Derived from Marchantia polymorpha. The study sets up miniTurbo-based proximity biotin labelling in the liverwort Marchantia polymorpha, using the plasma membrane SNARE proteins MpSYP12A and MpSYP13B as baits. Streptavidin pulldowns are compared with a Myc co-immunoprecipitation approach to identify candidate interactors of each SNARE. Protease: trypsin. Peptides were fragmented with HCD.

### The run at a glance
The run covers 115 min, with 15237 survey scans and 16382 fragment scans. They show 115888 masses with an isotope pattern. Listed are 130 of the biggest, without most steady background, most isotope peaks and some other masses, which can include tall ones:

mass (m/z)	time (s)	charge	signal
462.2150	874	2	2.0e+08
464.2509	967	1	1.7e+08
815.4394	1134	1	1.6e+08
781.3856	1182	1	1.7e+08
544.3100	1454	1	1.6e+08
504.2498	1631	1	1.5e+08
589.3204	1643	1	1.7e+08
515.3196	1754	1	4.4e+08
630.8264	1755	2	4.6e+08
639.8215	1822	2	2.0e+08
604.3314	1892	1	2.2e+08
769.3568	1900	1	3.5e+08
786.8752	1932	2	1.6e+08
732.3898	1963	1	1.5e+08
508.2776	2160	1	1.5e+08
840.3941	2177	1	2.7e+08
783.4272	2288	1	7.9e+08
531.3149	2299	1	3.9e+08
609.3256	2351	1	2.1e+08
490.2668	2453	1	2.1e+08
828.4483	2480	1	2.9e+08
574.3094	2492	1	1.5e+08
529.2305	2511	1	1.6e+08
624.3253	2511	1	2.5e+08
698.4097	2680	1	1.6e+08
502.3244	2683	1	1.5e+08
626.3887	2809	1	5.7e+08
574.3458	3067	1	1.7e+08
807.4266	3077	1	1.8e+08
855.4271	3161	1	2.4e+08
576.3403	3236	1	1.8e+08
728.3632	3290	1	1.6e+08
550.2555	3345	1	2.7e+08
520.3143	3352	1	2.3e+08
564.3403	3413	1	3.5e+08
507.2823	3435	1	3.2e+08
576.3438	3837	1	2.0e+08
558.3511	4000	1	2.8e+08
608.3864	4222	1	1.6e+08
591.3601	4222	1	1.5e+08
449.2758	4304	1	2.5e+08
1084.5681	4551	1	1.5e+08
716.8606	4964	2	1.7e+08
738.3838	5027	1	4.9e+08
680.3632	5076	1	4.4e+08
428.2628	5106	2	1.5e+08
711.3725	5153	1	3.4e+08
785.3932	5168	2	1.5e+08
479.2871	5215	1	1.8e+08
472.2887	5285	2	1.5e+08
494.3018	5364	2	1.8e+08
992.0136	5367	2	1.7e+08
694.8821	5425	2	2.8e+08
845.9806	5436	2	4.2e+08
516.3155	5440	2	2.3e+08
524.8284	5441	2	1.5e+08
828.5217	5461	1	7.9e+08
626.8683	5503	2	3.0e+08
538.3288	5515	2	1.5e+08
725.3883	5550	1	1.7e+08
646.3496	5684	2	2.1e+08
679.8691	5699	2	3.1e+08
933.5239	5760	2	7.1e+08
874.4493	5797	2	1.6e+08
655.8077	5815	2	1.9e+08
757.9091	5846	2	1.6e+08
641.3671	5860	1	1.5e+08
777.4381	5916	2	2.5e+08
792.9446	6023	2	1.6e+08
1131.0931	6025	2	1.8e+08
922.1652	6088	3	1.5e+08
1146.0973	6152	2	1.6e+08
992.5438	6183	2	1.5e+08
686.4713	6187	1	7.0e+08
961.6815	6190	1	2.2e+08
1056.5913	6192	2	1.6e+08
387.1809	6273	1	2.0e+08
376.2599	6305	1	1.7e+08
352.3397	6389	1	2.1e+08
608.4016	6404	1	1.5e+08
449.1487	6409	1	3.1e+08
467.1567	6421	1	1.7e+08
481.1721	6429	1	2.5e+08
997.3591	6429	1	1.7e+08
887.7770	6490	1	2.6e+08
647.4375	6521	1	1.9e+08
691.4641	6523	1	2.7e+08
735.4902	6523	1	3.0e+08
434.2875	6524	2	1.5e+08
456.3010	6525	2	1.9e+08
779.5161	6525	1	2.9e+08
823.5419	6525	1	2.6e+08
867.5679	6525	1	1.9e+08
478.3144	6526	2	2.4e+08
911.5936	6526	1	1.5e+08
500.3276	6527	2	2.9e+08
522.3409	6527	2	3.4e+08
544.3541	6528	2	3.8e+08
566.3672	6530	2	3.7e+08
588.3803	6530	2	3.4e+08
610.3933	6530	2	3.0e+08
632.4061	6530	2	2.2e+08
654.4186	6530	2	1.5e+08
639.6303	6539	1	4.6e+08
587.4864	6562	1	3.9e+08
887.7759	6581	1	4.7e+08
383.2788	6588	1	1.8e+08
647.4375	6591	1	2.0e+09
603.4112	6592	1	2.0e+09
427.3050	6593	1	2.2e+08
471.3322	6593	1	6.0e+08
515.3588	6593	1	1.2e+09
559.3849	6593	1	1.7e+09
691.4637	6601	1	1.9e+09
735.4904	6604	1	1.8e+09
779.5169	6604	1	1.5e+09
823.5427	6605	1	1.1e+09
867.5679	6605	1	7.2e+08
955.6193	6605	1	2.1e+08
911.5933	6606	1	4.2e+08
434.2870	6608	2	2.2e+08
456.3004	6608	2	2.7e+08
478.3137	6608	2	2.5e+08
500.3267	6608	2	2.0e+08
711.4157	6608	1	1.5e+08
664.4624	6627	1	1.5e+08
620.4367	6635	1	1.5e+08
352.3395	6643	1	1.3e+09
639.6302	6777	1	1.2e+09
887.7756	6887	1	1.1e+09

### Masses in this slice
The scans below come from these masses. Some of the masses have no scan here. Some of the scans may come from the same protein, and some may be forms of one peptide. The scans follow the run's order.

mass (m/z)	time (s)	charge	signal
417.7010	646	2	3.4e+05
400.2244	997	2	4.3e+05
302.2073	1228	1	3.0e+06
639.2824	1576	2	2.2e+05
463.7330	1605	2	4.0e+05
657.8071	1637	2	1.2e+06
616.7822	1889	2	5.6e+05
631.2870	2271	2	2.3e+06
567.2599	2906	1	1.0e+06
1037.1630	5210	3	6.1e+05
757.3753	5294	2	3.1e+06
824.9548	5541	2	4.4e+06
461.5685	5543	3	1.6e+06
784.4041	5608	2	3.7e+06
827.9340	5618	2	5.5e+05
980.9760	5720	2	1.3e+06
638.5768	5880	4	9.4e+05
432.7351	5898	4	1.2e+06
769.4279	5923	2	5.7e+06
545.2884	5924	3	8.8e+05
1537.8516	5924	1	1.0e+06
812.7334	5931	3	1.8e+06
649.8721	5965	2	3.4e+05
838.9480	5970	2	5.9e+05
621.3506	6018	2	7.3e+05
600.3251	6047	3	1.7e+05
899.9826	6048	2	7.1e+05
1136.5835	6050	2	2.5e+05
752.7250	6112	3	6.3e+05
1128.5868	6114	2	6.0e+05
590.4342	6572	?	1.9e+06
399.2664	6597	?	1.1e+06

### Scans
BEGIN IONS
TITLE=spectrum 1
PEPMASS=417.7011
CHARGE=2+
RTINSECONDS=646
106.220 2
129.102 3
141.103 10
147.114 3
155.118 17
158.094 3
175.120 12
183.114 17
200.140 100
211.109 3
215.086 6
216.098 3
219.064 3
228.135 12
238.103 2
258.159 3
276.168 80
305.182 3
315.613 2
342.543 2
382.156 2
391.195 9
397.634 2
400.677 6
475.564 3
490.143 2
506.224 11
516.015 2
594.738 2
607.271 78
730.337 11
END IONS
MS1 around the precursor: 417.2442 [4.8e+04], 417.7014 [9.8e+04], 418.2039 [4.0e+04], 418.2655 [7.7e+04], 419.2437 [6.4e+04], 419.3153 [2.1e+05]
Rank 1: NITDDTR 0.99
Source protein: Phosphoglycerate kinase (AXG93_1543s1030, A0A176VXE6)
Assignments: [(158.094, "y_1-17"), (175.120, "y_1"), (200.140, "a_2"), (211.109, "b_2-17"), (228.135, "b_2"), (258.159, "y_2-18"), (276.168, "y_2"), (391.195, "y_3"), (506.224, "y_4"), (607.271, "y_5")]

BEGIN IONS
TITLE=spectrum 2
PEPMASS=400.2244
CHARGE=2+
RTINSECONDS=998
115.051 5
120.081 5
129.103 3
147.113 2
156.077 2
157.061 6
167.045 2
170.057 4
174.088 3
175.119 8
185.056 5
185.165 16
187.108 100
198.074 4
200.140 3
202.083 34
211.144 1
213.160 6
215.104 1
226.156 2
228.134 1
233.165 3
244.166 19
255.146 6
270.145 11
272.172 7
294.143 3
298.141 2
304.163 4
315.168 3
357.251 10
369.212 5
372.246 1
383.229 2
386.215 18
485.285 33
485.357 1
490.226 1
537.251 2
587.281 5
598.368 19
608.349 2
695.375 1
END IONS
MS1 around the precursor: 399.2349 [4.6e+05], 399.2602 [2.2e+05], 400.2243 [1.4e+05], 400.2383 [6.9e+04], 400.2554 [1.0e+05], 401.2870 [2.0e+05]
Rank 1: SNIVNPR 0.99
Source protein: MI domain-containing protein (AXG93_960s1220, A0A176VG49)
Assignments: [(174.088, "a_2"), (175.119, "y_1"), (185.056, "b_2-17"), (202.083, "b_2"), (255.146, "y_2-17"), (272.172, "y_2"), (298.141, "b_3-17"), (315.168, "b_3"), (386.215, "y_3"), (485.285, "y_4"), (598.368, "y_5")]

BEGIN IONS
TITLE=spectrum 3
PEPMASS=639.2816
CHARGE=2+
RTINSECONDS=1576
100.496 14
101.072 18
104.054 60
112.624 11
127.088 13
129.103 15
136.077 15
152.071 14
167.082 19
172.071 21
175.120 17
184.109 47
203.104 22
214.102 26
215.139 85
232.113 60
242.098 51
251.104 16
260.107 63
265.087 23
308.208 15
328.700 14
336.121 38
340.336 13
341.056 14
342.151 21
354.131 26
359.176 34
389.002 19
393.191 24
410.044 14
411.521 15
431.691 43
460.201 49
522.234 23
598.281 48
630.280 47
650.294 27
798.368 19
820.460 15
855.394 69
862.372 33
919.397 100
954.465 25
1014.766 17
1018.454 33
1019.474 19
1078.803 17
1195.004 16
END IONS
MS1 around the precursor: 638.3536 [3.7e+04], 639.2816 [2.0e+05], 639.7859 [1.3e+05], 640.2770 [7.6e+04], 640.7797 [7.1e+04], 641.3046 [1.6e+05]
Rank 1: QMVGPDQEM[Oxidation]AR 0.99
Source protein: MI domain-containing protein (AXG93_960s1220, A0A176VG49)
Assignments: [(101.072, "a_1"), (104.054, "imm(M)"), (175.120, "y_1"), (232.113, "a_2"), (242.098, "b_2-18"), (260.107, "b_2"), (342.151, "b_3-17"), (359.176, "b_3"), (393.191, "y_3"), (431.691, "y_7^2"), (460.201, "y_8^2"), (522.234, "y_4"), (630.280, "precursor-18^2"), (650.294, "y_5"), (855.394, "y_8-64"), (862.372, "y_7"), (919.397, "y_8"), (954.465, "y_9-64"), (1018.454, "y_9")]

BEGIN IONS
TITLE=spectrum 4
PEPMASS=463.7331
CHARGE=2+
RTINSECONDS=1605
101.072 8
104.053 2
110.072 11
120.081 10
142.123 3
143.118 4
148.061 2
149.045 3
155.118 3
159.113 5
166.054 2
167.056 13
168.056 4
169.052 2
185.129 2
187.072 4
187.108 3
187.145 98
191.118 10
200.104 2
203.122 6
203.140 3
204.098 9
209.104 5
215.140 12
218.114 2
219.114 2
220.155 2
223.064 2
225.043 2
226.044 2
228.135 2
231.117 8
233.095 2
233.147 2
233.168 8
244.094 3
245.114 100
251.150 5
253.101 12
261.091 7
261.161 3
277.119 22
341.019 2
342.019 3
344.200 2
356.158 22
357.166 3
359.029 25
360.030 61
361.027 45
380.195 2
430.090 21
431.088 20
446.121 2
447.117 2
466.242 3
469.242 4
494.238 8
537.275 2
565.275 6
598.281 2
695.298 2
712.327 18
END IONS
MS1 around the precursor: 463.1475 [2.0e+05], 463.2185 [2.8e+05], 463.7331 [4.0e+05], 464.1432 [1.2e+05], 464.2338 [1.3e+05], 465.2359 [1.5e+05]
Rank 1: TINEIHAE 0.75
Source protein: MI domain-containing protein (AXG93_960s1220, A0A176VG49), if the peptide is right
Assignments: [(110.072, "imm(H)"), (148.061, "y_1"), (187.145, "a_2"), (215.140, "b_2"), (356.158, "y_3"), (380.195, "int(EIH)"), (469.242, "y_4"), (494.238, "int(NEIH)"), (598.281, "y_5"), (695.298, "y_6-17"), (712.327, "y_6")]

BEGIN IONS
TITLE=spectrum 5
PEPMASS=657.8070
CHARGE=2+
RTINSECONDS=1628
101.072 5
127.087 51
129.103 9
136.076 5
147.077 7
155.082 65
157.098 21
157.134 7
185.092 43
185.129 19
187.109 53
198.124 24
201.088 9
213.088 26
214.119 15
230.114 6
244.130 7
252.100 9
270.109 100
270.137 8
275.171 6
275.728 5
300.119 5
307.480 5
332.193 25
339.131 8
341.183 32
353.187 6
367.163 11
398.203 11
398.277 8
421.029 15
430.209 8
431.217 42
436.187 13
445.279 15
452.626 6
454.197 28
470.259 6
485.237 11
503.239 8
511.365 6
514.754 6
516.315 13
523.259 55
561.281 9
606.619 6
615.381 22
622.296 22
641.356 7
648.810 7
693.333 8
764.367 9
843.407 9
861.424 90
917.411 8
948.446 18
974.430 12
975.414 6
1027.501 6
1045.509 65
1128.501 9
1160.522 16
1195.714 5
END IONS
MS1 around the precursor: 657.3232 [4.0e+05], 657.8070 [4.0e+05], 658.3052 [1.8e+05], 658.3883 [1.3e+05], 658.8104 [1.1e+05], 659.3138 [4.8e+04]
Rank 1: GPDPSPAAHSGPGPA 0.99
Source protein: MI domain-containing protein (AXG93_960s1220, A0A176VG49)
Assignments: [(127.087, "a_2"), (155.082, "b_2"), (157.098, "int(PS-28)"), (185.092, "int(PS)"), (187.109, "y_2"), (213.088, "int(PD)"), (244.130, "y_3"), (252.100, "b_3-18"), (270.109, "b_3"), (300.119, "int(DPS)"), (341.183, "y_4"), (367.163, "b_4"), (398.203, "y_5"), (431.217, "y_10^2"), (436.187, "b_5-18"), (454.197, "b_5"), (485.237, "y_6"), (523.259, "y_12^2"), (561.281, "int(PSPAAH)"), (622.296, "y_7"), (648.810, "precursor-18^2"), (764.367, "y_9"), (843.407, "y_10-18"), (861.424, "y_10"), (917.411, "b_10"), (948.446, "y_11"), (974.430, "b_11"), (1027.501, "y_12-18"), (1045.509, "y_12"), (1128.501, "b_13"), (1160.522, "y_13")]

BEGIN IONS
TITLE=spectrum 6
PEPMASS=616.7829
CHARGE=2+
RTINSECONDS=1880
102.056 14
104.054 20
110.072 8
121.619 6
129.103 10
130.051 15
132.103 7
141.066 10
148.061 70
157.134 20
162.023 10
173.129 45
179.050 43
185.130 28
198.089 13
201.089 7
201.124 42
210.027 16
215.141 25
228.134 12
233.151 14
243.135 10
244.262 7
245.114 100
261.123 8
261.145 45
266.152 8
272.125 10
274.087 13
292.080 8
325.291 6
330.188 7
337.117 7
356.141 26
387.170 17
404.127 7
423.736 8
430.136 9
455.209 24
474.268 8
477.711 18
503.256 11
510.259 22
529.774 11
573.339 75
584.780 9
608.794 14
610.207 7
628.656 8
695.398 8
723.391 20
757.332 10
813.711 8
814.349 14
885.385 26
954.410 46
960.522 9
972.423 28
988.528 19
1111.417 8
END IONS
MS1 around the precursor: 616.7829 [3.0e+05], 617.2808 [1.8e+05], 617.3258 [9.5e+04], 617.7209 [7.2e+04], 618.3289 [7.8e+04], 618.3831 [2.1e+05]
Rank 1: MSHVSTGGGASLE 0.99
Source protein: Phosphoglycerate kinase (AXG93_1543s1030, A0A176VXE6)
Assignments: [(102.056, "imm(E)"), (104.054, "imm(M)"), (110.072, "imm(H)"), (130.051, "y_1-18"), (148.061, "y_1"), (243.135, "y_2-18"), (261.145, "y_2"), (356.141, "b_3"), (455.209, "b_4"), (477.711, "b_11-18^2"), (757.332, "b_8"), (814.349, "b_9"), (885.385, "b_10"), (954.410, "b_11-18"), (972.423, "b_11")]

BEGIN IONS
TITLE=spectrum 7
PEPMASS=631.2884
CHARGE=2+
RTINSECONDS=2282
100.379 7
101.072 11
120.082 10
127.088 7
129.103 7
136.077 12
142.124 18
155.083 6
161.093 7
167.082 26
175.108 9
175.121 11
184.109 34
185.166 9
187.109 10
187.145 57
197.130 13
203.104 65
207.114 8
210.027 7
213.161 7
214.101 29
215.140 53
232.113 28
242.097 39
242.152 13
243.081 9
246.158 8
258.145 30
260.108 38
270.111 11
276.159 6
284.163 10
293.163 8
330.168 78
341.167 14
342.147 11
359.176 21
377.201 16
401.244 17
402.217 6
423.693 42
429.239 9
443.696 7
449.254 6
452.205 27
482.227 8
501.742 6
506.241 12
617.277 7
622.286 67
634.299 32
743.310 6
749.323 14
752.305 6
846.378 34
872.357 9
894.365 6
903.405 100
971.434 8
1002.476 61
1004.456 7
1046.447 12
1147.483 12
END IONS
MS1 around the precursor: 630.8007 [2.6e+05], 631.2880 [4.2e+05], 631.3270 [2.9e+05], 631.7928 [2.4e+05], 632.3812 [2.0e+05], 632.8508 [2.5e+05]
Relative to scan 3, this peptide measures about 15.99 Da lighter. Recurring here: that scan's b_2, b_3 and y_1. Shifted by that mass, divided by the ion's charge: scan 3's y_3 to 377.201, y_4 to 506.241, y_5 to 634.299, y_7 to 846.378, y_7^2 to 423.693.
Rank 1: QMVGPDQEMAR 0.99
Source protein: MI domain-containing protein (AXG93_960s1220, A0A176VG49)
Assignments: [(101.072, "a_1"), (127.088, "int(GP-28)"), (155.083, "int(GP)"), (175.121, "y_1"), (232.113, "a_2"), (242.097, "b_2-18"), (243.081, "b_2-17"), (246.158, "y_2"), (260.108, "b_2"), (270.111, "int(GPD)"), (341.167, "b_3-18"), (342.147, "b_3-17"), (359.176, "b_3"), (377.201, "y_3"), (423.693, "y_7^2"), (443.696, "y_8-17^2"), (452.205, "y_8^2"), (501.742, "y_9^2"), (506.241, "y_4"), (617.277, "y_5-17"), (622.286, "precursor-18^2"), (634.299, "y_5"), (749.323, "y_6"), (846.378, "y_7"), (903.405, "y_8"), (1002.476, "y_9")]

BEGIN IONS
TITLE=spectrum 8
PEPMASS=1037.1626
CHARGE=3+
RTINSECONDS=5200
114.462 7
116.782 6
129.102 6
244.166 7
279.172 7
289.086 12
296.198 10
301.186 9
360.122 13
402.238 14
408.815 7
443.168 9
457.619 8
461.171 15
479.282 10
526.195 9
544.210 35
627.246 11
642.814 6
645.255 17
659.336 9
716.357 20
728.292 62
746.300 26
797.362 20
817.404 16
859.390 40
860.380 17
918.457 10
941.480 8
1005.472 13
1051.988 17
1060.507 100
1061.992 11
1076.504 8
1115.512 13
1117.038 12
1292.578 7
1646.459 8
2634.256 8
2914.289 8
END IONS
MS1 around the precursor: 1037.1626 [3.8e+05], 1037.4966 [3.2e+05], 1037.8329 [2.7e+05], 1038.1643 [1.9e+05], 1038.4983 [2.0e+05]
Rank 1: [Acetyl]-MDATTTTLLPPTSSSSLASEASTTGGAETGPK 0.90
Source protein: MI domain-containing protein (AXG93_960s1220, A0A176VG49)
Assignments: [(129.102, "y_1-18"), (244.166, "y_2"), (289.086, "b_2"), (301.186, "y_3"), (360.122, "b_3"), (402.238, "y_4"), (443.168, "b_4-18"), (461.171, "b_4"), (544.210, "b_5-18"), (645.255, "b_6-18"), (659.336, "y_7"), (716.357, "y_8"), (746.300, "b_7-18"), (817.404, "y_9"), (859.390, "b_8-18"), (918.457, "y_10"), (1005.472, "y_11"), (1051.988, "y_23-17^2"), (1060.507, "y_23^2"), (1076.504, "y_12"), (1117.038, "y_24^2"), (1292.578, "y_14")]

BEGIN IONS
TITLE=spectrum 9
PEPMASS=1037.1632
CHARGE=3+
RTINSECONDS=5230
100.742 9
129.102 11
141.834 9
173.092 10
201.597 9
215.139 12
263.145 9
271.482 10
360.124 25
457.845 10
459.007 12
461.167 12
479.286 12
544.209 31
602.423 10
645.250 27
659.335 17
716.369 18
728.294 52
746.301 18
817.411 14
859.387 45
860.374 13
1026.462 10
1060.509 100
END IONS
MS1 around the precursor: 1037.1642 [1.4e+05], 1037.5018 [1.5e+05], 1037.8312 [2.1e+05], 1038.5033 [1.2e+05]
The same precursor as scan 8. The peaks in common include that scan's b_3, b_4, y_7, y_8, y_9 and y_23^2.
Rank 1: [Acetyl]-MDATTTTLLPPTSSSSLASEASTTGGAETGPK 0.60
Source protein: MI domain-containing protein (AXG93_960s1220, A0A176VG49), if the peptide is right
Assignments: [(129.102, "y_1-18"), (173.092, "int(AT)"), (215.139, "int(TL)"), (360.124, "b_3"), (461.167, "b_4"), (544.209, "b_5-18"), (645.250, "b_6-18"), (659.335, "y_7"), (716.369, "y_8"), (746.301, "b_7-18"), (817.411, "y_9"), (859.387, "b_8-18"), (1060.509, "y_23^2")]

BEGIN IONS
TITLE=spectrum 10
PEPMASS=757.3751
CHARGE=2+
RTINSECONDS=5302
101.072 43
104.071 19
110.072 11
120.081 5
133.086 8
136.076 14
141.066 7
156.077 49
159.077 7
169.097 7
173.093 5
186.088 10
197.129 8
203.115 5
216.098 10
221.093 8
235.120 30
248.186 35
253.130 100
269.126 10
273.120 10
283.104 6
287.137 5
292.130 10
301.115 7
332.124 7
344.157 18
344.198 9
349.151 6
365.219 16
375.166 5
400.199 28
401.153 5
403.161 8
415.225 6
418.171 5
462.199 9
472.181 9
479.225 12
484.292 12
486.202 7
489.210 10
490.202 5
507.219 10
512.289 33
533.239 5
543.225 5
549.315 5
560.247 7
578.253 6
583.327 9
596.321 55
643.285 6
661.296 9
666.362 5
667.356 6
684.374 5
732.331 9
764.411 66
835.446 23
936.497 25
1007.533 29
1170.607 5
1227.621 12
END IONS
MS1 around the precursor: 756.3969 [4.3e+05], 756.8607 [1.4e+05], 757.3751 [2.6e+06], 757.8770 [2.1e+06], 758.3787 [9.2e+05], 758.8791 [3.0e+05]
Rank 1: ASQGYATAPAPVFPH 0.99
Source protein: MI domain-containing protein (AXG93_960s1220, A0A176VG49)
Assignments: [(101.072, "imm(Q)"), (110.072, "imm(H)"), (120.081, "imm(F)"), (136.076, "imm(Y)"), (141.066, "b_2-18"), (156.077, "y_1"), (159.077, "b_2"), (169.097, "int(AP)"), (173.093, "int(AT)"), (186.088, "int(QG)"), (197.129, "int(PV)"), (216.098, "int(SQ)"), (221.093, "int(GY)"), (235.120, "y_2-18"), (253.130, "y_2"), (269.126, "b_3-18"), (273.120, "int(SQG)"), (287.137, "b_3"), (292.130, "int(GYA)"), (344.157, "b_4"), (344.198, "int(PVF)"), (349.151, "int(QGY)"), (365.219, "int(PAPV)"), (400.199, "y_3"), (479.225, "a_5"), (489.210, "b_5-18"), (507.219, "b_5"), (512.289, "int(PAPVF)"), (560.247, "b_6-18"), (578.253, "b_6"), (596.321, "y_5"), (661.296, "b_7-18"), (667.356, "y_6"), (732.331, "b_8-18"), (764.411, "y_7"), (835.446, "y_8"), (936.497, "y_9"), (1007.533, "y_10"), (1170.607, "y_11"), (1227.621, "y_12")]

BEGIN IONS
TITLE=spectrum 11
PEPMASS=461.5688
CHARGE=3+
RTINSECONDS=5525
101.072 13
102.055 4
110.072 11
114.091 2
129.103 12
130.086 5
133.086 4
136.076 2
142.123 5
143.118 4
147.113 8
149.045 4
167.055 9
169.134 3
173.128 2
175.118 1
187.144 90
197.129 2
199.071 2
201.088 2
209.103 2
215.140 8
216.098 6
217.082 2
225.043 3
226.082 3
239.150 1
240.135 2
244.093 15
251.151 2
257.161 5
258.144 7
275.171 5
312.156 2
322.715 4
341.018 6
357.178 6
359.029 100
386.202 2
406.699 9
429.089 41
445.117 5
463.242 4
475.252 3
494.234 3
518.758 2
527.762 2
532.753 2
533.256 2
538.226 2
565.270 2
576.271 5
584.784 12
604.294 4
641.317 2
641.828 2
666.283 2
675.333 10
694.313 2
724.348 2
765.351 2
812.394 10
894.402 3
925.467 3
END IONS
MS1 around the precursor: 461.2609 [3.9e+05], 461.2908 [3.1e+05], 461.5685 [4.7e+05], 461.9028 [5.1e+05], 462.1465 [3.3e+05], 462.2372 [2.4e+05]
Rank 1: TINEIHAEAEQK 0.99
Source protein: MI domain-containing protein (AXG93_960s1220, A0A176VG49)
Assignments: [(101.072, "imm(Q)"), (102.055, "imm(E)"), (110.072, "imm(H)"), (129.103, "y_1-18"), (130.086, "y_1-17"), (147.113, "y_1"), (187.144, "a_2"), (197.129, "b_2-18"), (201.088, "int(AE)"), (209.103, "int(HA)"), (215.140, "b_2"), (216.098, "int(NE-28)"), (226.082, "int(NE-18)"), (244.093, "int(NE)"), (251.151, "int(IH)"), (257.161, "y_2-18"), (258.144, "y_2-17"), (275.171, "y_2"), (312.156, "b_3-17"), (357.178, "int(INE)"), (386.202, "y_3-18"), (406.699, "y_7^2"), (463.242, "y_8^2"), (475.252, "y_4"), (494.234, "int(NEIH)"), (518.758, "y_9-18^2"), (527.762, "y_9^2"), (576.271, "y_10-17^2"), (584.784, "y_10^2"), (604.294, "y_5"), (675.333, "y_6"), (812.394, "y_7"), (925.467, "y_8")]

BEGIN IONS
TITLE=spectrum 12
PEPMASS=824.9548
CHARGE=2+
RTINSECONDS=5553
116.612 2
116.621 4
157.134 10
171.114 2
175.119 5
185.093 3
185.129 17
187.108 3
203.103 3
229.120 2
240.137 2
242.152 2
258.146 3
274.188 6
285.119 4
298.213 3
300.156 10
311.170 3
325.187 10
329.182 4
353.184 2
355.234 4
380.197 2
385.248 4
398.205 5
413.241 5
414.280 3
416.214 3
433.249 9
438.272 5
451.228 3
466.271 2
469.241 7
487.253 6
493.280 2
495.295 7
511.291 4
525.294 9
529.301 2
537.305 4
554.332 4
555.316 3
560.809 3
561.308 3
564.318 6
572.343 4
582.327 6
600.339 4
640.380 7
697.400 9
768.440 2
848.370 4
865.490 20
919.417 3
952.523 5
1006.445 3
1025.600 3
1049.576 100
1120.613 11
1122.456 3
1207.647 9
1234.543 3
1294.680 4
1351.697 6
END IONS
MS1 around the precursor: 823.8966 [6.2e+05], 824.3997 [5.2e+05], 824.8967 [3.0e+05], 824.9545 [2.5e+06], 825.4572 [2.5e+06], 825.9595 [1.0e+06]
Rank 1: ALLGSSAPSPAGPPSALR 0.99
Source protein: MI domain-containing protein (AXG93_960s1220, A0A176VG49)
Assignments: [(157.134, "a_2"), (171.114, "int(LG)"), (175.119, "y_1"), (185.093, "int(PS)"), (185.129, "b_2"), (240.137, "int(LGS-18)"), (258.146, "int(LGS)"), (298.213, "b_3"), (353.184, "int(APSP)"), (355.234, "b_4"), (433.249, "y_9^2"), (466.271, "int(PPSAL)"), (511.291, "b_6-18"), (525.294, "y_11^2"), (529.301, "b_6"), (560.809, "y_12^2"), (561.308, "y_12^2 iso1"), (572.343, "a_7"), (582.327, "b_7-18"), (600.339, "b_7"), (640.380, "y_6"), (768.440, "y_8"), (865.490, "y_9"), (1049.576, "y_11"), (1120.613, "y_12"), (1207.647, "y_13"), (1294.680, "y_14"), (1351.697, "y_15")]

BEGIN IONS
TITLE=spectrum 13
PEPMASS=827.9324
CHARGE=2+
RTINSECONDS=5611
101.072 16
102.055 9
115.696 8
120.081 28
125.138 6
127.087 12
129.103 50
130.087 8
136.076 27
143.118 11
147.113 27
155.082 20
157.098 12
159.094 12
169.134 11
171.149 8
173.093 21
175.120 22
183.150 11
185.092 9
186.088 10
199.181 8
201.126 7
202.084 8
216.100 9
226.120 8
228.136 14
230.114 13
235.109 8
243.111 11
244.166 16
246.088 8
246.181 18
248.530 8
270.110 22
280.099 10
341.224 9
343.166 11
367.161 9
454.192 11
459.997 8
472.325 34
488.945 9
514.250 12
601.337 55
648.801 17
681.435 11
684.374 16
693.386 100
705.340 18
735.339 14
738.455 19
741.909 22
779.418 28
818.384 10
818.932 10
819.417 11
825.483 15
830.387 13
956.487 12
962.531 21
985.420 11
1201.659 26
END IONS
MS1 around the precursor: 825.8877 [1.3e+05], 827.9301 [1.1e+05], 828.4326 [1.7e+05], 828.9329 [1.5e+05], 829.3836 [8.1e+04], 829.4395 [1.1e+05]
Relative to scan 5, this peptide measures about 340.25 Da heavier. Recurring here: scan 5's b_2, b_3, b_4 and b_5. Moved by the same mass: scan 5's y_4 to 681.435 (y_7 here), y_5 to 738.455 (y_8 here), y_6 to 825.483 (y_9 here), y_7 to 962.531 (y_10 here), y_10 to 1201.659 (y_13 here).
Rank 1: GPDPSPAAHSGPGPAIVK 0.99
Source protein: MI domain-containing protein (AXG93_960s1220, A0A176VG49)
Assignments: [(127.087, "a_2"), (129.103, "y_1-18"), (130.087, "y_1-17"), (147.113, "y_1"), (155.082, "b_2"), (157.098, "int(PS-28)"), (185.092, "int(PS)"), (226.120, "int(GPA)"), (246.181, "y_2"), (270.110, "b_3"), (367.161, "b_4"), (454.192, "b_5"), (601.337, "y_13^2"), (648.801, "b_15^2"), (681.435, "y_7"), (684.374, "y_15-18^2"), (693.386, "y_15^2"), (705.340, "b_16^2"), (738.455, "y_8"), (818.932, "precursor-18^2"), (819.417, "precursor-17^2"), (825.483, "y_9"), (830.387, "b_9"), (962.531, "y_10"), (1201.659, "y_13")]

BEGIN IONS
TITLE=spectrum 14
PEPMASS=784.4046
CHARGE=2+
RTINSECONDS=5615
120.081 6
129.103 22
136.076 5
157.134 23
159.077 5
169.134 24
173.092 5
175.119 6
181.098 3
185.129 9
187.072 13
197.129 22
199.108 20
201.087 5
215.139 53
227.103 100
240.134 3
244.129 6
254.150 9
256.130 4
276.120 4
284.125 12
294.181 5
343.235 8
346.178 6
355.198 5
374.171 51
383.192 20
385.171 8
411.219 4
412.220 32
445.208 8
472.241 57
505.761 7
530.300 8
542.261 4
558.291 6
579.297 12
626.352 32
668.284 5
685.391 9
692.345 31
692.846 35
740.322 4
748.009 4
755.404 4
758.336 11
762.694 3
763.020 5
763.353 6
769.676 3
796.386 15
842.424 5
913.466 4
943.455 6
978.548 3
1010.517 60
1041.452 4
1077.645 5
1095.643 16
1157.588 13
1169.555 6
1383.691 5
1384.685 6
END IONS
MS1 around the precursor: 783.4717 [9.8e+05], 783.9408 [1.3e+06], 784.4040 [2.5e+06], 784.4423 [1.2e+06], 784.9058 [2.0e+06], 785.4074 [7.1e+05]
Rank 1: ALPEFPASEPGEKPV 0.99
Source protein: MI domain-containing protein (AXG93_960s1220, A0A176VG49)
Assignments: [(120.081, "imm(F)"), (157.134, "a_2"), (185.129, "b_2"), (197.129, "y_2-18"), (215.139, "y_2"), (256.130, "int(PAS)"), (284.125, "int(EPG)"), (343.235, "y_3"), (355.198, "int(EKP)"), (374.171, "int(PEF)"), (385.171, "int(PASE)"), (411.219, "b_4"), (412.220, "int(PGEK)"), (445.208, "int(EFPA)"), (505.761, "y_10^2"), (530.300, "a_5"), (542.261, "int(PEFPA)"), (558.291, "b_5"), (579.297, "y_11^2"), (626.352, "y_6"), (692.345, "y_13^2"), (692.846, "y_13^2 iso1"), (842.424, "y_8"), (913.466, "y_9"), (1010.517, "y_10"), (1157.588, "y_11"), (1383.691, "y_13"), (1384.685, "y_13 iso1")]

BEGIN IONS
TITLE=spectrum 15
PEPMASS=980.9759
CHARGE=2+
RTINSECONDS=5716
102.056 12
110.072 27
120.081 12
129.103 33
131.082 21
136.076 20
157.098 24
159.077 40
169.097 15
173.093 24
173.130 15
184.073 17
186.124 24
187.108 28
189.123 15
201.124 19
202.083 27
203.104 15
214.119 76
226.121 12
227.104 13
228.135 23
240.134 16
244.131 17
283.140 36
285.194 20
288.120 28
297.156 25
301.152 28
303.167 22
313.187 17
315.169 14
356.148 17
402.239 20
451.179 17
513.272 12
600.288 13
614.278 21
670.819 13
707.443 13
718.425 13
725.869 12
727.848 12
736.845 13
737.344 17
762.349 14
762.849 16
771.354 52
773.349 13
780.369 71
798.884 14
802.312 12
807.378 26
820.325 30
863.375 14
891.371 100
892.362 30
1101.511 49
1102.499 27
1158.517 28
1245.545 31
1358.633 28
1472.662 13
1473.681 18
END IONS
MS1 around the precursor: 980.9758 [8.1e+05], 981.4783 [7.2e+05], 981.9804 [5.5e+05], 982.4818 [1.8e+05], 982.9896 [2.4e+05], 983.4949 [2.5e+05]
Rank 1: SAEYMTHAPLGSLNSVGGVA 0.99
Source protein: Photosystem II CP43 reaction center protein (psbC, P06414)
Assignments: [(102.056, "imm(E)"), (110.072, "imm(H)"), (129.103, "int(VG-28)"), (131.082, "a_2"), (136.076, "imm(Y)"), (157.098, "int(VG)"), (159.077, "b_2"), (169.097, "int(AP)"), (173.130, "int(SL-28)"), (184.073, "int(NS-18)"), (187.108, "int(SV)"), (189.123, "y_2"), (201.124, "int(SL)"), (202.083, "int(NS)"), (214.119, "int(VGG)"), (228.135, "y_3-18"), (244.131, "int(SVG)"), (283.140, "int(NSV-18)"), (288.120, "b_3"), (301.152, "int(NSV)"), (303.167, "y_4"), (313.187, "int(VGGV)"), (402.239, "y_5"), (451.179, "b_4"), (614.278, "b_12-18^2"), (670.819, "b_13-18^2"), (727.848, "b_14-18^2"), (736.845, "b_14^2"), (737.344, "b_14^2 iso1"), (771.354, "b_15-18^2"), (780.369, "b_15^2"), (802.312, "b_7-18"), (820.325, "b_7"), (863.375, "a_8"), (891.371, "b_8"), (1101.511, "b_10"), (1158.517, "b_11"), (1245.545, "b_12"), (1358.633, "b_13"), (1472.662, "b_14")]

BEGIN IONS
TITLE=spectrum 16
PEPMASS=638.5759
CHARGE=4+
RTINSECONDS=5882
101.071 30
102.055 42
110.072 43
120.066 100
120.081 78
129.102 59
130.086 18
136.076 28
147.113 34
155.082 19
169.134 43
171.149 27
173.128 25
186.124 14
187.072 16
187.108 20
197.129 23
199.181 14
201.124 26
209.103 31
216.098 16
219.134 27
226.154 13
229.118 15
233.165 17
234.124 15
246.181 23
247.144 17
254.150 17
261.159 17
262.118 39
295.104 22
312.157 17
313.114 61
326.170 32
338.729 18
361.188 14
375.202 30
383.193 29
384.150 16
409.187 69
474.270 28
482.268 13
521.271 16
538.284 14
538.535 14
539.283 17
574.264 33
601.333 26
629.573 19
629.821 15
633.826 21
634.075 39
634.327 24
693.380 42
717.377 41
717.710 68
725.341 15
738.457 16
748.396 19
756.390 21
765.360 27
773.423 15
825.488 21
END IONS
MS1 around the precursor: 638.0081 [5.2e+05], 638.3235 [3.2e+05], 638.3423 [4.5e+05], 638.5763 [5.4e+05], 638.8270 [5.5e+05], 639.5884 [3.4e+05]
Rank 1: QSNAPQNRGPDPSPAAHSGPGPAIVK picked at isotope +1 0.85
Source protein: MI domain-containing protein (AXG93_960s1220, A0A176VG49)
Assignments: [(101.071, "a_1"), (110.072, "imm(H)"), (129.102, "y_1-18"), (130.086, "y_1-17"), (147.113, "y_1"), (216.098, "b_2"), (246.181, "y_2"), (313.114, "b_3-17"), (384.150, "b_4-17"), (574.264, "b_11-18^2"), (601.333, "y_13^2"), (633.826, "precursor-18^4"), (634.075, "precursor-17^4"), (634.327, "precursor-17^4 iso1"), (693.380, "y_15^2"), (717.377, "y_22^3"), (717.710, "y_22^3 iso1"), (738.457, "y_8"), (825.488, "y_9")]

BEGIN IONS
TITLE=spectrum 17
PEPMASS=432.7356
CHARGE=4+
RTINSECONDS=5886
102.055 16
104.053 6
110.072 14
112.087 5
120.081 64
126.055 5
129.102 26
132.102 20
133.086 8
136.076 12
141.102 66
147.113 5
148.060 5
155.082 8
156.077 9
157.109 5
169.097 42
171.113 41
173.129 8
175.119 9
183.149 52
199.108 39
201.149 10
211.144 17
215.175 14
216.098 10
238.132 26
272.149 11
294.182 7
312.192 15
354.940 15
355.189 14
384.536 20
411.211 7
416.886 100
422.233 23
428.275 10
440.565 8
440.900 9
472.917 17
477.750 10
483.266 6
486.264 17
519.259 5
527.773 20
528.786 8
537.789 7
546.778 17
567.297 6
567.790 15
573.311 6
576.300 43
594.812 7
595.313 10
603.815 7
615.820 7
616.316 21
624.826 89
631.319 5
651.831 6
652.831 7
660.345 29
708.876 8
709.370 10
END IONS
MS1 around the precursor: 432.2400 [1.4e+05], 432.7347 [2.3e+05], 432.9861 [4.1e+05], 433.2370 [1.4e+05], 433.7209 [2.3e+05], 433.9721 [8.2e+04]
Rank 1: TPLPAPPPEREDRPR 0.99
Source protein: MI domain-containing protein (AXG93_960s1220, A0A176VG49)
Assignments: [(102.055, "imm(E)"), (112.087, "imm(R-17)"), (141.102, "int(PA-28)"), (157.109, "y_1-18"), (169.097, "int(PA)"), (171.113, "a_2"), (175.119, "y_1"), (183.149, "int(PL-28)"), (199.108, "b_2"), (211.144, "int(PL)"), (294.182, "b_3-18"), (312.192, "b_3"), (354.940, "y_12^4"), (355.189, "y_12^4 iso1"), (384.536, "y_9^3"), (416.886, "y_10^3"), (428.275, "y_3"), (440.565, "y_11^3"), (440.900, "y_11^3 iso1"), (472.917, "y_12^3"), (519.259, "y_8-17^2"), (527.773, "y_8^2"), (567.297, "y_9-18^2"), (567.790, "y_9-17^2"), (576.300, "y_9^2"), (615.820, "y_10-18^2"), (616.316, "y_10-17^2"), (624.826, "y_10^2"), (651.831, "y_11-17^2"), (660.345, "y_11^2"), (708.876, "y_12^2")]

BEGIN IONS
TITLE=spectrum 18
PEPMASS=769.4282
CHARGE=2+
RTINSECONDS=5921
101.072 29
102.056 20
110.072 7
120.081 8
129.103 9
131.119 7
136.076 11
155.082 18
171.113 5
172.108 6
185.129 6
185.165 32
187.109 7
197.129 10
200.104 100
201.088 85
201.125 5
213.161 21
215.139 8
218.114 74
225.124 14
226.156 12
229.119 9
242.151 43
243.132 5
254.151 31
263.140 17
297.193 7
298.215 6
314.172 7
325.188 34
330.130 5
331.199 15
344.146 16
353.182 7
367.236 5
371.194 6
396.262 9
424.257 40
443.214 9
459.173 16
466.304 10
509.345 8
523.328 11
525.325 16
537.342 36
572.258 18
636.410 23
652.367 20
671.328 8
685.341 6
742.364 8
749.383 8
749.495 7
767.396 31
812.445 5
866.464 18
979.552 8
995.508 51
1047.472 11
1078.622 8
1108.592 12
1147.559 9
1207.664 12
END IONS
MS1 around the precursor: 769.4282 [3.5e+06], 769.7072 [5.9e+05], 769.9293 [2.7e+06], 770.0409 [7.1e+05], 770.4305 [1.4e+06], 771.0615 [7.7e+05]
Rank 1: VLPGVAVLDDVEIQA 0.99
Source protein: Phosphoglycerate kinase (AXG93_1543s1030, A0A176VXE6)
Assignments: [(101.072, "imm(Q)"), (102.056, "imm(E)"), (185.165, "a_2"), (200.104, "y_2-18"), (201.088, "y_2-17"), (213.161, "b_2"), (218.114, "y_2"), (254.151, "int(PGV)"), (314.172, "y_3-17"), (325.188, "int(PGVA)"), (330.130, "int(DDV)"), (331.199, "y_3"), (344.146, "int(LDD)"), (353.182, "int(EIQ-18)"), (367.236, "b_4"), (371.194, "int(EIQ)"), (424.257, "int(PGVAV)"), (443.214, "y_4-17"), (459.173, "int(DDVE)"), (466.304, "b_5"), (509.345, "a_6"), (537.342, "b_6"), (636.410, "b_7"), (749.495, "b_8"), (979.552, "b_10"), (1078.622, "b_11"), (1207.664, "b_12")]

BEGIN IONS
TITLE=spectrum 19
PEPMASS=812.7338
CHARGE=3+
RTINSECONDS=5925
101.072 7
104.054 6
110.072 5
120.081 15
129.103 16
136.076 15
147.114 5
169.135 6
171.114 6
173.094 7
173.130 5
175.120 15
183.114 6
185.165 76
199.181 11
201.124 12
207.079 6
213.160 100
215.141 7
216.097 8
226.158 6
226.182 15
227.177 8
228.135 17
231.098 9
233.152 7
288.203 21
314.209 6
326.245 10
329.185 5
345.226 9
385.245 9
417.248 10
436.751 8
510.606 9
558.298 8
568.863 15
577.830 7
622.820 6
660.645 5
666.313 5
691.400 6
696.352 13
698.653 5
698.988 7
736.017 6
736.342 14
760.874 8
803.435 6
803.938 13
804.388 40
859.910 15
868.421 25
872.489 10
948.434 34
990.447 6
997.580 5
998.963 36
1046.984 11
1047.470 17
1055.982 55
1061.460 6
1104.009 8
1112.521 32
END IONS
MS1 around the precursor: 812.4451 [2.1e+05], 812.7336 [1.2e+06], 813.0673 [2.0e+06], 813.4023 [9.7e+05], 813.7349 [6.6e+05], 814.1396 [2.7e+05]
Rank 1: VLLNTC[Carbamidomethyl]QSEFEGADALRDEIR 0.99
Source protein: MI domain-containing protein (AXG93_960s1220, A0A176VG49)
Assignments: [(101.072, "imm(Q)"), (120.081, "imm(F)"), (175.120, "y_1"), (185.165, "a_2"), (199.181, "int(LL-28)"), (213.160, "b_2"), (216.097, "int(NT)"), (227.177, "int(LL)"), (228.135, "int(LN)"), (288.203, "y_2"), (326.245, "b_3"), (329.185, "int(LNT)"), (417.248, "y_3"), (436.751, "y_7^2"), (558.298, "y_10^2"), (622.820, "y_11^2"), (696.352, "y_12^2"), (760.874, "y_13^2"), (804.388, "y_14^2"), (859.910, "y_15-17^2"), (868.421, "y_15^2"), (948.434, "y_16^2"), (990.447, "y_17-17^2"), (998.963, "y_17^2"), (1046.984, "y_18-18^2"), (1047.470, "y_18-17^2"), (1055.982, "y_18^2"), (1104.009, "y_19-17^2"), (1112.521, "y_19^2")]

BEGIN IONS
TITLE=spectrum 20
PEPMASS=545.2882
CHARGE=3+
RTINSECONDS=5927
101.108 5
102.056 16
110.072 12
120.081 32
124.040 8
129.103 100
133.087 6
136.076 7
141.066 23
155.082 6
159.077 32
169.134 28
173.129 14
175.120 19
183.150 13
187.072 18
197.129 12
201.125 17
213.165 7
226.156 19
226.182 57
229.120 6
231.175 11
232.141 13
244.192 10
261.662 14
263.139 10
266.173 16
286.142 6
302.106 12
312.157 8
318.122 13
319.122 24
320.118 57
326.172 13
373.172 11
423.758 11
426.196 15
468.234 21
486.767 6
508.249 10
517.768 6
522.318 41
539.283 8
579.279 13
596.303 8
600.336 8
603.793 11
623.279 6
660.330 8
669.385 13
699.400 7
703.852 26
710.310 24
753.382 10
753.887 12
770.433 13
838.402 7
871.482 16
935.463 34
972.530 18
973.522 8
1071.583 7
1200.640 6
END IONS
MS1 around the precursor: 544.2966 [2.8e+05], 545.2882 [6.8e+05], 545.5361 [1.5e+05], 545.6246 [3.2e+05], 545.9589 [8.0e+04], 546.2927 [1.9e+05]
Rank 1: KVSIGDVPKSDFEGR 0.99
Source protein: Phosphoglycerate kinase (AXG93_1543s1030, A0A176VXE6)
Assignments: [(101.108, "a_1"), (102.056, "imm(E)"), (120.081, "imm(F)"), (175.120, "y_1"), (232.141, "y_2"), (286.142, "int(IGD)"), (312.157, "int(DVP)"), (373.172, "int(SIGD)"), (468.234, "y_8^2"), (508.249, "y_4"), (517.768, "y_9^2"), (539.283, "precursor-18^3"), (600.336, "b_6"), (603.793, "y_11^2"), (623.279, "y_5"), (660.330, "y_12^2"), (699.400, "b_7"), (703.852, "y_13^2"), (710.310, "y_6"), (753.382, "y_14^2"), (753.887, "y_14^2 iso1"), (838.402, "y_7"), (935.463, "y_8")]

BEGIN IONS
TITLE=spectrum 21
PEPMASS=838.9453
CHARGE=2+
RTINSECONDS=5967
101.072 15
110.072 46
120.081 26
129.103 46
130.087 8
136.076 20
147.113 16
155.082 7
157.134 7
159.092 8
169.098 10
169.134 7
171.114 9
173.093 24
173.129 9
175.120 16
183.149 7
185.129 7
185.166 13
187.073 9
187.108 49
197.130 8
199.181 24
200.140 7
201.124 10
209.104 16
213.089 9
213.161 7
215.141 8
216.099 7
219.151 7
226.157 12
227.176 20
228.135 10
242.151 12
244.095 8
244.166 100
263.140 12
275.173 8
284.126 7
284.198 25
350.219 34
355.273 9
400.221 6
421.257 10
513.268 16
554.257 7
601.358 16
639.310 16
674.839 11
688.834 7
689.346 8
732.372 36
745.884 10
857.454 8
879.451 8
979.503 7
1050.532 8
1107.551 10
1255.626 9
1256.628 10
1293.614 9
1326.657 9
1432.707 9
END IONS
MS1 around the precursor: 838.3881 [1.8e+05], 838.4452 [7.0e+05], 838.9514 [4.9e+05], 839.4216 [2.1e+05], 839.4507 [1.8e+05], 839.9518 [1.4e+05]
Rank 1: IVHAC[Carbamidomethyl]IQDLLGPDPK picked at isotope +1 0.99
Source protein: MI domain-containing protein (AXG93_960s1220, A0A176VG49)
Assignments: [(101.072, "imm(Q)"), (110.072, "imm(H)"), (129.103, "y_1-18"), (130.087, "y_1-17"), (147.113, "y_1"), (185.166, "a_2"), (213.161, "b_2"), (226.157, "y_2-18"), (244.166, "y_2"), (284.198, "int(LLG)"), (350.219, "b_3"), (421.257, "b_4"), (513.268, "y_5"), (732.372, "y_13^2"), (1050.532, "b_9"), (1255.626, "y_11"), (1256.628, "y_11 iso1")]

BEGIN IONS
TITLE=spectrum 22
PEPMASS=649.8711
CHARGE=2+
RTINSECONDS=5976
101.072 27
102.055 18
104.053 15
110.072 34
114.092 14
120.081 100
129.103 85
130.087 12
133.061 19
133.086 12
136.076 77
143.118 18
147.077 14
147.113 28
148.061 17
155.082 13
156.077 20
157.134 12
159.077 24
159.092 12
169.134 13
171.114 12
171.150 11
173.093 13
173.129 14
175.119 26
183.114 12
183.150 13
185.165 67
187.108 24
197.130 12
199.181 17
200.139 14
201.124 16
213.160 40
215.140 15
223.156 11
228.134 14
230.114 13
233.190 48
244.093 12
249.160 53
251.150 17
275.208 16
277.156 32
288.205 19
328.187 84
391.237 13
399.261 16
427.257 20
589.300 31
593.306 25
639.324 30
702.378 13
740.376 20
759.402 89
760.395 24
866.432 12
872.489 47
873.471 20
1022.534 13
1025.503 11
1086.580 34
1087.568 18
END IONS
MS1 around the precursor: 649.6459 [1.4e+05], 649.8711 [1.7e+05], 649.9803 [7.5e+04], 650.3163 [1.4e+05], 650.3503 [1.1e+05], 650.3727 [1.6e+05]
Rank 1: VLDVLGIGDELR 0.99
Source protein: FAD-binding domain-containing protein (AXG93_291s1230, A0A176VHK1)
Assignments: [(102.055, "imm(E)"), (175.119, "y_1"), (185.165, "a_2"), (213.160, "b_2"), (228.134, "int(GIG)"), (288.205, "y_2"), (328.187, "b_3"), (399.261, "a_4"), (427.257, "b_4"), (589.300, "y_5"), (702.378, "y_6"), (759.402, "y_7"), (872.489, "y_8"), (1086.580, "y_10")]

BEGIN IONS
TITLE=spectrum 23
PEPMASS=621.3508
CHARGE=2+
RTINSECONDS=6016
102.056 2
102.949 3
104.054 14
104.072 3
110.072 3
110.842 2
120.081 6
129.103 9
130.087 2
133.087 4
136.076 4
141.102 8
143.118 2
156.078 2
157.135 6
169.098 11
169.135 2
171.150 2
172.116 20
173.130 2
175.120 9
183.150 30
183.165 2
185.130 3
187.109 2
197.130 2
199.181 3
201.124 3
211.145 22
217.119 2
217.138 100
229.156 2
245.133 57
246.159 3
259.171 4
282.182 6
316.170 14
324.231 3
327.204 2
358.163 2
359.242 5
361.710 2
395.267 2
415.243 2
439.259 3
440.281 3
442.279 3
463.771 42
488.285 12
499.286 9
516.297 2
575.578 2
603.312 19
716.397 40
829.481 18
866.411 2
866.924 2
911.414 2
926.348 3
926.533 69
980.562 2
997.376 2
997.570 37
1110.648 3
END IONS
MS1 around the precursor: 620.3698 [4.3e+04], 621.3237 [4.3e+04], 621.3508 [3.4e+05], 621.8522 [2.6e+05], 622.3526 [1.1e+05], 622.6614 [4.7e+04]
Rank 1: MIAPIIDELAR 0.99
Source protein: Thioredoxin domain-containing protein (AXG93_2772s1110, A0A176WI37)
Assignments: [(102.056, "imm(E)"), (104.054, "imm(M)"), (141.102, "int(AP-28)"), (157.135, "int(IA-28)"), (169.098, "int(AP)"), (175.120, "y_1"), (183.150, "int(PI-28)"), (185.130, "int(IA)"), (211.145, "int(PI)"), (217.138, "a_2"), (245.133, "b_2"), (246.159, "y_2"), (282.182, "int(IAP)"), (316.170, "b_3"), (324.231, "int(PII)"), (358.163, "int(IDE)"), (359.242, "y_3"), (395.267, "int(IAPI)"), (415.243, "y_7^2"), (439.259, "int(PIID)"), (463.771, "y_8^2"), (488.285, "y_4"), (499.286, "y_9^2"), (603.312, "y_5"), (716.397, "y_6"), (829.481, "y_7"), (926.533, "y_8"), (997.570, "y_9"), (1110.648, "y_10")]

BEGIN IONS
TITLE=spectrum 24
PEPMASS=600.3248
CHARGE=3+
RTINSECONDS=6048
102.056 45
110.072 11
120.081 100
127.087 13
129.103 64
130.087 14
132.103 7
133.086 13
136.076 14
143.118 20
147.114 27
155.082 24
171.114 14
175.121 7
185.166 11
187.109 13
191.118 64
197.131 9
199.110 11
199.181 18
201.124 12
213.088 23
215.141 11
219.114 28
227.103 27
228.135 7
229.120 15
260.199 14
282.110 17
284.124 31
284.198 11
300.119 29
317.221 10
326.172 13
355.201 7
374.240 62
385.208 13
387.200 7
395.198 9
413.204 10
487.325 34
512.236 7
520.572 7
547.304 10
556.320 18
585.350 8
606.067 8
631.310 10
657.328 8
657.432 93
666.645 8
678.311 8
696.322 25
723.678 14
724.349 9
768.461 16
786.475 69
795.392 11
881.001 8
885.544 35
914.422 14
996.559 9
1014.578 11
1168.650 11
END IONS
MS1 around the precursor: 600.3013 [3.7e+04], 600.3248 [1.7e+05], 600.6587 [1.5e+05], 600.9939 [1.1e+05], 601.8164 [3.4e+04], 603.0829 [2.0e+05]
Rank 1: FAPDSIGPEVEGLIGGLK 0.99
Source protein: Phosphoglycerate kinase (AXG93_1543s1030, A0A176VXE6)
Assignments: [(102.056, "imm(E)"), (120.081, "imm(F)"), (127.087, "int(GP-28)"), (129.103, "y_1-18"), (130.087, "y_1-17"), (143.118, "int(IG-28)"), (147.114, "y_1"), (155.082, "int(GP)"), (171.114, "int(IG)"), (191.118, "a_2"), (199.110, "int(PE-28)"), (201.124, "int(SI)"), (213.088, "int(PD)"), (219.114, "b_2"), (227.103, "int(PE)"), (228.135, "int(IGG)"), (229.120, "int(EV)"), (260.199, "y_2"), (282.110, "int(PDS-18)"), (284.124, "int(APD)"), (284.198, "int(GLI)"), (300.119, "int(PDS)"), (317.221, "y_3"), (326.172, "int(PEV)"), (355.201, "int(SIGP)"), (374.240, "y_4"), (413.204, "int(PDSI)"), (487.325, "y_5"), (512.236, "int(PEVEG)"), (556.320, "y_11^2"), (631.310, "b_6"), (657.432, "y_7"), (768.461, "y_8-18"), (786.475, "y_8"), (885.544, "y_9"), (914.422, "b_9"), (996.559, "y_10-18"), (1014.578, "y_10"), (1168.650, "y_12")]

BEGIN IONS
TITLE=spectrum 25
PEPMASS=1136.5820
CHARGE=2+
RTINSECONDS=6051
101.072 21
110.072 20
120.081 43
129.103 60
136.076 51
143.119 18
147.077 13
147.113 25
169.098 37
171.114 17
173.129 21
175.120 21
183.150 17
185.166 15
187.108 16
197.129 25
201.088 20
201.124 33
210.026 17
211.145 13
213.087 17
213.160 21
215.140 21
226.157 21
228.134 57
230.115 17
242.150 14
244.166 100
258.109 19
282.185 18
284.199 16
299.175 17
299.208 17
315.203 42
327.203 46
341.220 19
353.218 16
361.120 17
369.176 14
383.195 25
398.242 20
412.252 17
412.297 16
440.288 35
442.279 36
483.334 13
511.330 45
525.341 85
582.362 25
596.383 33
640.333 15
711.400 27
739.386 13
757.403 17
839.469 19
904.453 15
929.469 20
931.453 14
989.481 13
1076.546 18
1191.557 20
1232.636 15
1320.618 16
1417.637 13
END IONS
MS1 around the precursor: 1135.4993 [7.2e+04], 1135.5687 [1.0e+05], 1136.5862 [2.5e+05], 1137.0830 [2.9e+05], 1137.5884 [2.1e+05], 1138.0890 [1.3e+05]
Rank 1: AGVVLAAEQLEDFAM[Oxidation]DAPLAPK 0.99
Source protein: MI domain-containing protein (AXG93_960s1220, A0A176VG49)
Assignments: [(101.072, "a_2"), (120.081, "imm(F)"), (129.103, "y_1-18"), (147.113, "y_1"), (169.098, "int(AP)"), (183.150, "int(PL-28)"), (185.166, "int(VL-28)"), (201.088, "int(AE)"), (211.145, "int(PL)"), (213.160, "int(VL)"), (226.157, "y_2-18"), (228.134, "b_3"), (230.115, "int(EQ-28)"), (242.150, "int(QL)"), (244.166, "y_2"), (258.109, "int(EQ)"), (284.199, "int(VLA)"), (299.208, "a_4"), (315.203, "y_3"), (327.203, "b_4"), (353.218, "int(APLA)"), (440.288, "b_5"), (511.330, "b_6"), (525.341, "y_5"), (582.362, "b_7"), (596.383, "y_6"), (711.400, "b_8"), (839.469, "b_9"), (929.469, "y_9"), (1076.546, "y_10"), (1320.618, "y_12")]

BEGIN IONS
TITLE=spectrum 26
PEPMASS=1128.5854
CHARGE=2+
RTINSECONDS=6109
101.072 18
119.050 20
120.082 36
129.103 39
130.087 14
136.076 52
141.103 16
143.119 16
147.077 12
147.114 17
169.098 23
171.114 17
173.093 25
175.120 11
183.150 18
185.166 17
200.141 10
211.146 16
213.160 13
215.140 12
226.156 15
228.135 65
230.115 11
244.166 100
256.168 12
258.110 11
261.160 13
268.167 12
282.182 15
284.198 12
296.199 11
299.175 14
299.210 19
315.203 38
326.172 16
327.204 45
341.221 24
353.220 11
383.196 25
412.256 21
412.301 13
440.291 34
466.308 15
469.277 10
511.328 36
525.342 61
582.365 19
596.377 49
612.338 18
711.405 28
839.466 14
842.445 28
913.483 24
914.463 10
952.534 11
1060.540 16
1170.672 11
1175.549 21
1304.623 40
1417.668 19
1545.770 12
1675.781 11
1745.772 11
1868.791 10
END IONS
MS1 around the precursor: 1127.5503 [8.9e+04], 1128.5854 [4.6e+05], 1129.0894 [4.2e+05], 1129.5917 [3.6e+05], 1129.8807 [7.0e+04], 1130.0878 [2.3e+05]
Relative to scan 25, this peptide measures about 15.99 Da lighter. Recurring here: that scan's b_7, b_8, b_9, y_1, y_2, y_3, y_5 and y_6. Shifted by that mass: that scan's y_9 to 913.483, y_12 to 1304.623.
Rank 1: AGVVLAAEQLEDFAMDAPLAPK 0.99
Source protein: MI domain-containing protein (AXG93_960s1220, A0A176VG49)
Assignments: [(101.072, "a_2"), (120.082, "imm(F)"), (129.103, "y_1-18"), (130.087, "y_1-17"), (141.103, "int(AP-28)"), (147.114, "y_1"), (169.098, "int(AP)"), (183.150, "int(PL-28)"), (185.166, "int(VL-28)"), (200.141, "a_3"), (211.146, "int(PL)"), (213.160, "int(VL)"), (226.156, "y_2-18"), (228.135, "b_3"), (230.115, "int(EQ-28)"), (244.166, "y_2"), (256.168, "int(GVV)"), (258.110, "int(EQ)"), (282.182, "int(APL)"), (284.198, "int(VLA)"), (299.210, "a_4"), (315.203, "y_3"), (327.204, "b_4"), (353.220, "int(APLA)"), (440.291, "b_5"), (511.328, "b_6"), (525.342, "y_5"), (582.365, "b_7"), (596.377, "y_6"), (711.405, "b_8"), (839.466, "b_9"), (842.445, "y_8"), (913.483, "y_9"), (1304.623, "y_12"), (1545.770, "b_15")]

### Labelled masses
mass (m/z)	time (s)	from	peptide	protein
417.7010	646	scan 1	NITDDTR	Phosphoglycerate kinase (A0A176VXE6)
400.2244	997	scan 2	SNIVNPR	MI domain-containing protein (A0A176VG49)
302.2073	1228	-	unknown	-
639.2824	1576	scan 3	QMVGPDQEM[Oxidation]AR	MI domain-containing protein (A0A176VG49)
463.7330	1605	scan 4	TINEIHAE (uncertain)	MI domain-containing protein (A0A176VG49), if the peptide is right
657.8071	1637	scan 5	GPDPSPAAHSGPGPA	MI domain-containing protein (A0A176VG49)
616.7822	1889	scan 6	MSHVSTGGGASLE	Phosphoglycerate kinase (A0A176VXE6)
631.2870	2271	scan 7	QMVGPDQEMAR	MI domain-containing protein (A0A176VG49)
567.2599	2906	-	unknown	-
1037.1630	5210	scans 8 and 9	[Acetyl]-MDATTTTLLPPTSSSSLASEASTTGGAETGPK	MI domain-containing protein (A0A176VG49)
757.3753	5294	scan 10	ASQGYATAPAPVFPH	MI domain-containing protein (A0A176VG49)
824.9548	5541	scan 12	ALLGSSAPSPAGPPSALR	MI domain-containing protein (A0A176VG49)
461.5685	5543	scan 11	TINEIHAEAEQK	MI domain-containing protein (A0A176VG49)
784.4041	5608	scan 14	ALPEFPASEPGEKPV	MI domain-containing protein (A0A176VG49)
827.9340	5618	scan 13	GPDPSPAAHSGPGPAIVK	MI domain-containing protein (A0A176VG49)
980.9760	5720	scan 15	SAEYMTHAPLGSLNSVGGVA	psbC
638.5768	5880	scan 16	QSNAPQNRGPDPSPAAHSGPGPAIVK picked at isotope +1	MI domain-containing protein (A0A176VG49)
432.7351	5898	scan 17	TPLPAPPPEREDRPR	MI domain-containing protein (A0A176VG49)
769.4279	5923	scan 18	VLPGVAVLDDVEIQA	Phosphoglycerate kinase (A0A176VXE6)
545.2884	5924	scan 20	KVSIGDVPKSDFEGR	Phosphoglycerate kinase (A0A176VXE6)
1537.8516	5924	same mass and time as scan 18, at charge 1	VLPGVAVLDDVEIQA	Phosphoglycerate kinase (A0A176VXE6)
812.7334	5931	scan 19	VLLNTC[Carbamidomethyl]QSEFEGADALRDEIR	MI domain-containing protein (A0A176VG49)
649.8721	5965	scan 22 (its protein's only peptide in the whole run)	VLDVLGIGDELR	FAD-binding domain-containing protein (A0A176VHK1) (rests on one peptide)
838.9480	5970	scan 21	IVHAC[Carbamidomethyl]IQDLLGPDPK picked at isotope +1	MI domain-containing protein (A0A176VG49)
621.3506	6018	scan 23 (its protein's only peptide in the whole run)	MIAPIIDELAR	Thioredoxin domain-containing protein (A0A176WI37) (rests on one peptide)
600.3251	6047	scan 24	FAPDSIGPEVEGLIGGLK	Phosphoglycerate kinase (A0A176VXE6)
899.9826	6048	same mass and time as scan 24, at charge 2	FAPDSIGPEVEGLIGGLK	Phosphoglycerate kinase (A0A176VXE6)
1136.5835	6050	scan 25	AGVVLAAEQLEDFAM[Oxidation]DAPLAPK	MI domain-containing protein (A0A176VG49)
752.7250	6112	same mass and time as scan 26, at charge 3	AGVVLAAEQLEDFAMDAPLAPK	MI domain-containing protein (A0A176VG49)
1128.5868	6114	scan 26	AGVVLAAEQLEDFAMDAPLAPK	MI domain-containing protein (A0A176VG49)
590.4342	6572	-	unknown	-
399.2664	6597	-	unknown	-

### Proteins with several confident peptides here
- Scans 1, 6, 18, 20 and 24: 5 peptides of Phosphoglycerate kinase (AXG93_1543s1030, A0A176VXE6). These scans cover residues 100-114, 131-137, 191-208, 470-482 and 488-502 of its 502 residues.
- Scans 2, 3, 5, 7, 8, 10, 11, 12, 13, 14, 16, 17, 19, 21, 25 and 26: 14 peptides of MI domain-containing protein (AXG93_960s1220, A0A176VG49). These scans cover residues 1-32, 72-86, 164-178, 202-227, 310-324, 329-360, 391-405, 483-494, 593-599, 616-633 and 753-774 of its 890 residues. Scans 4 and 9 may belong here too.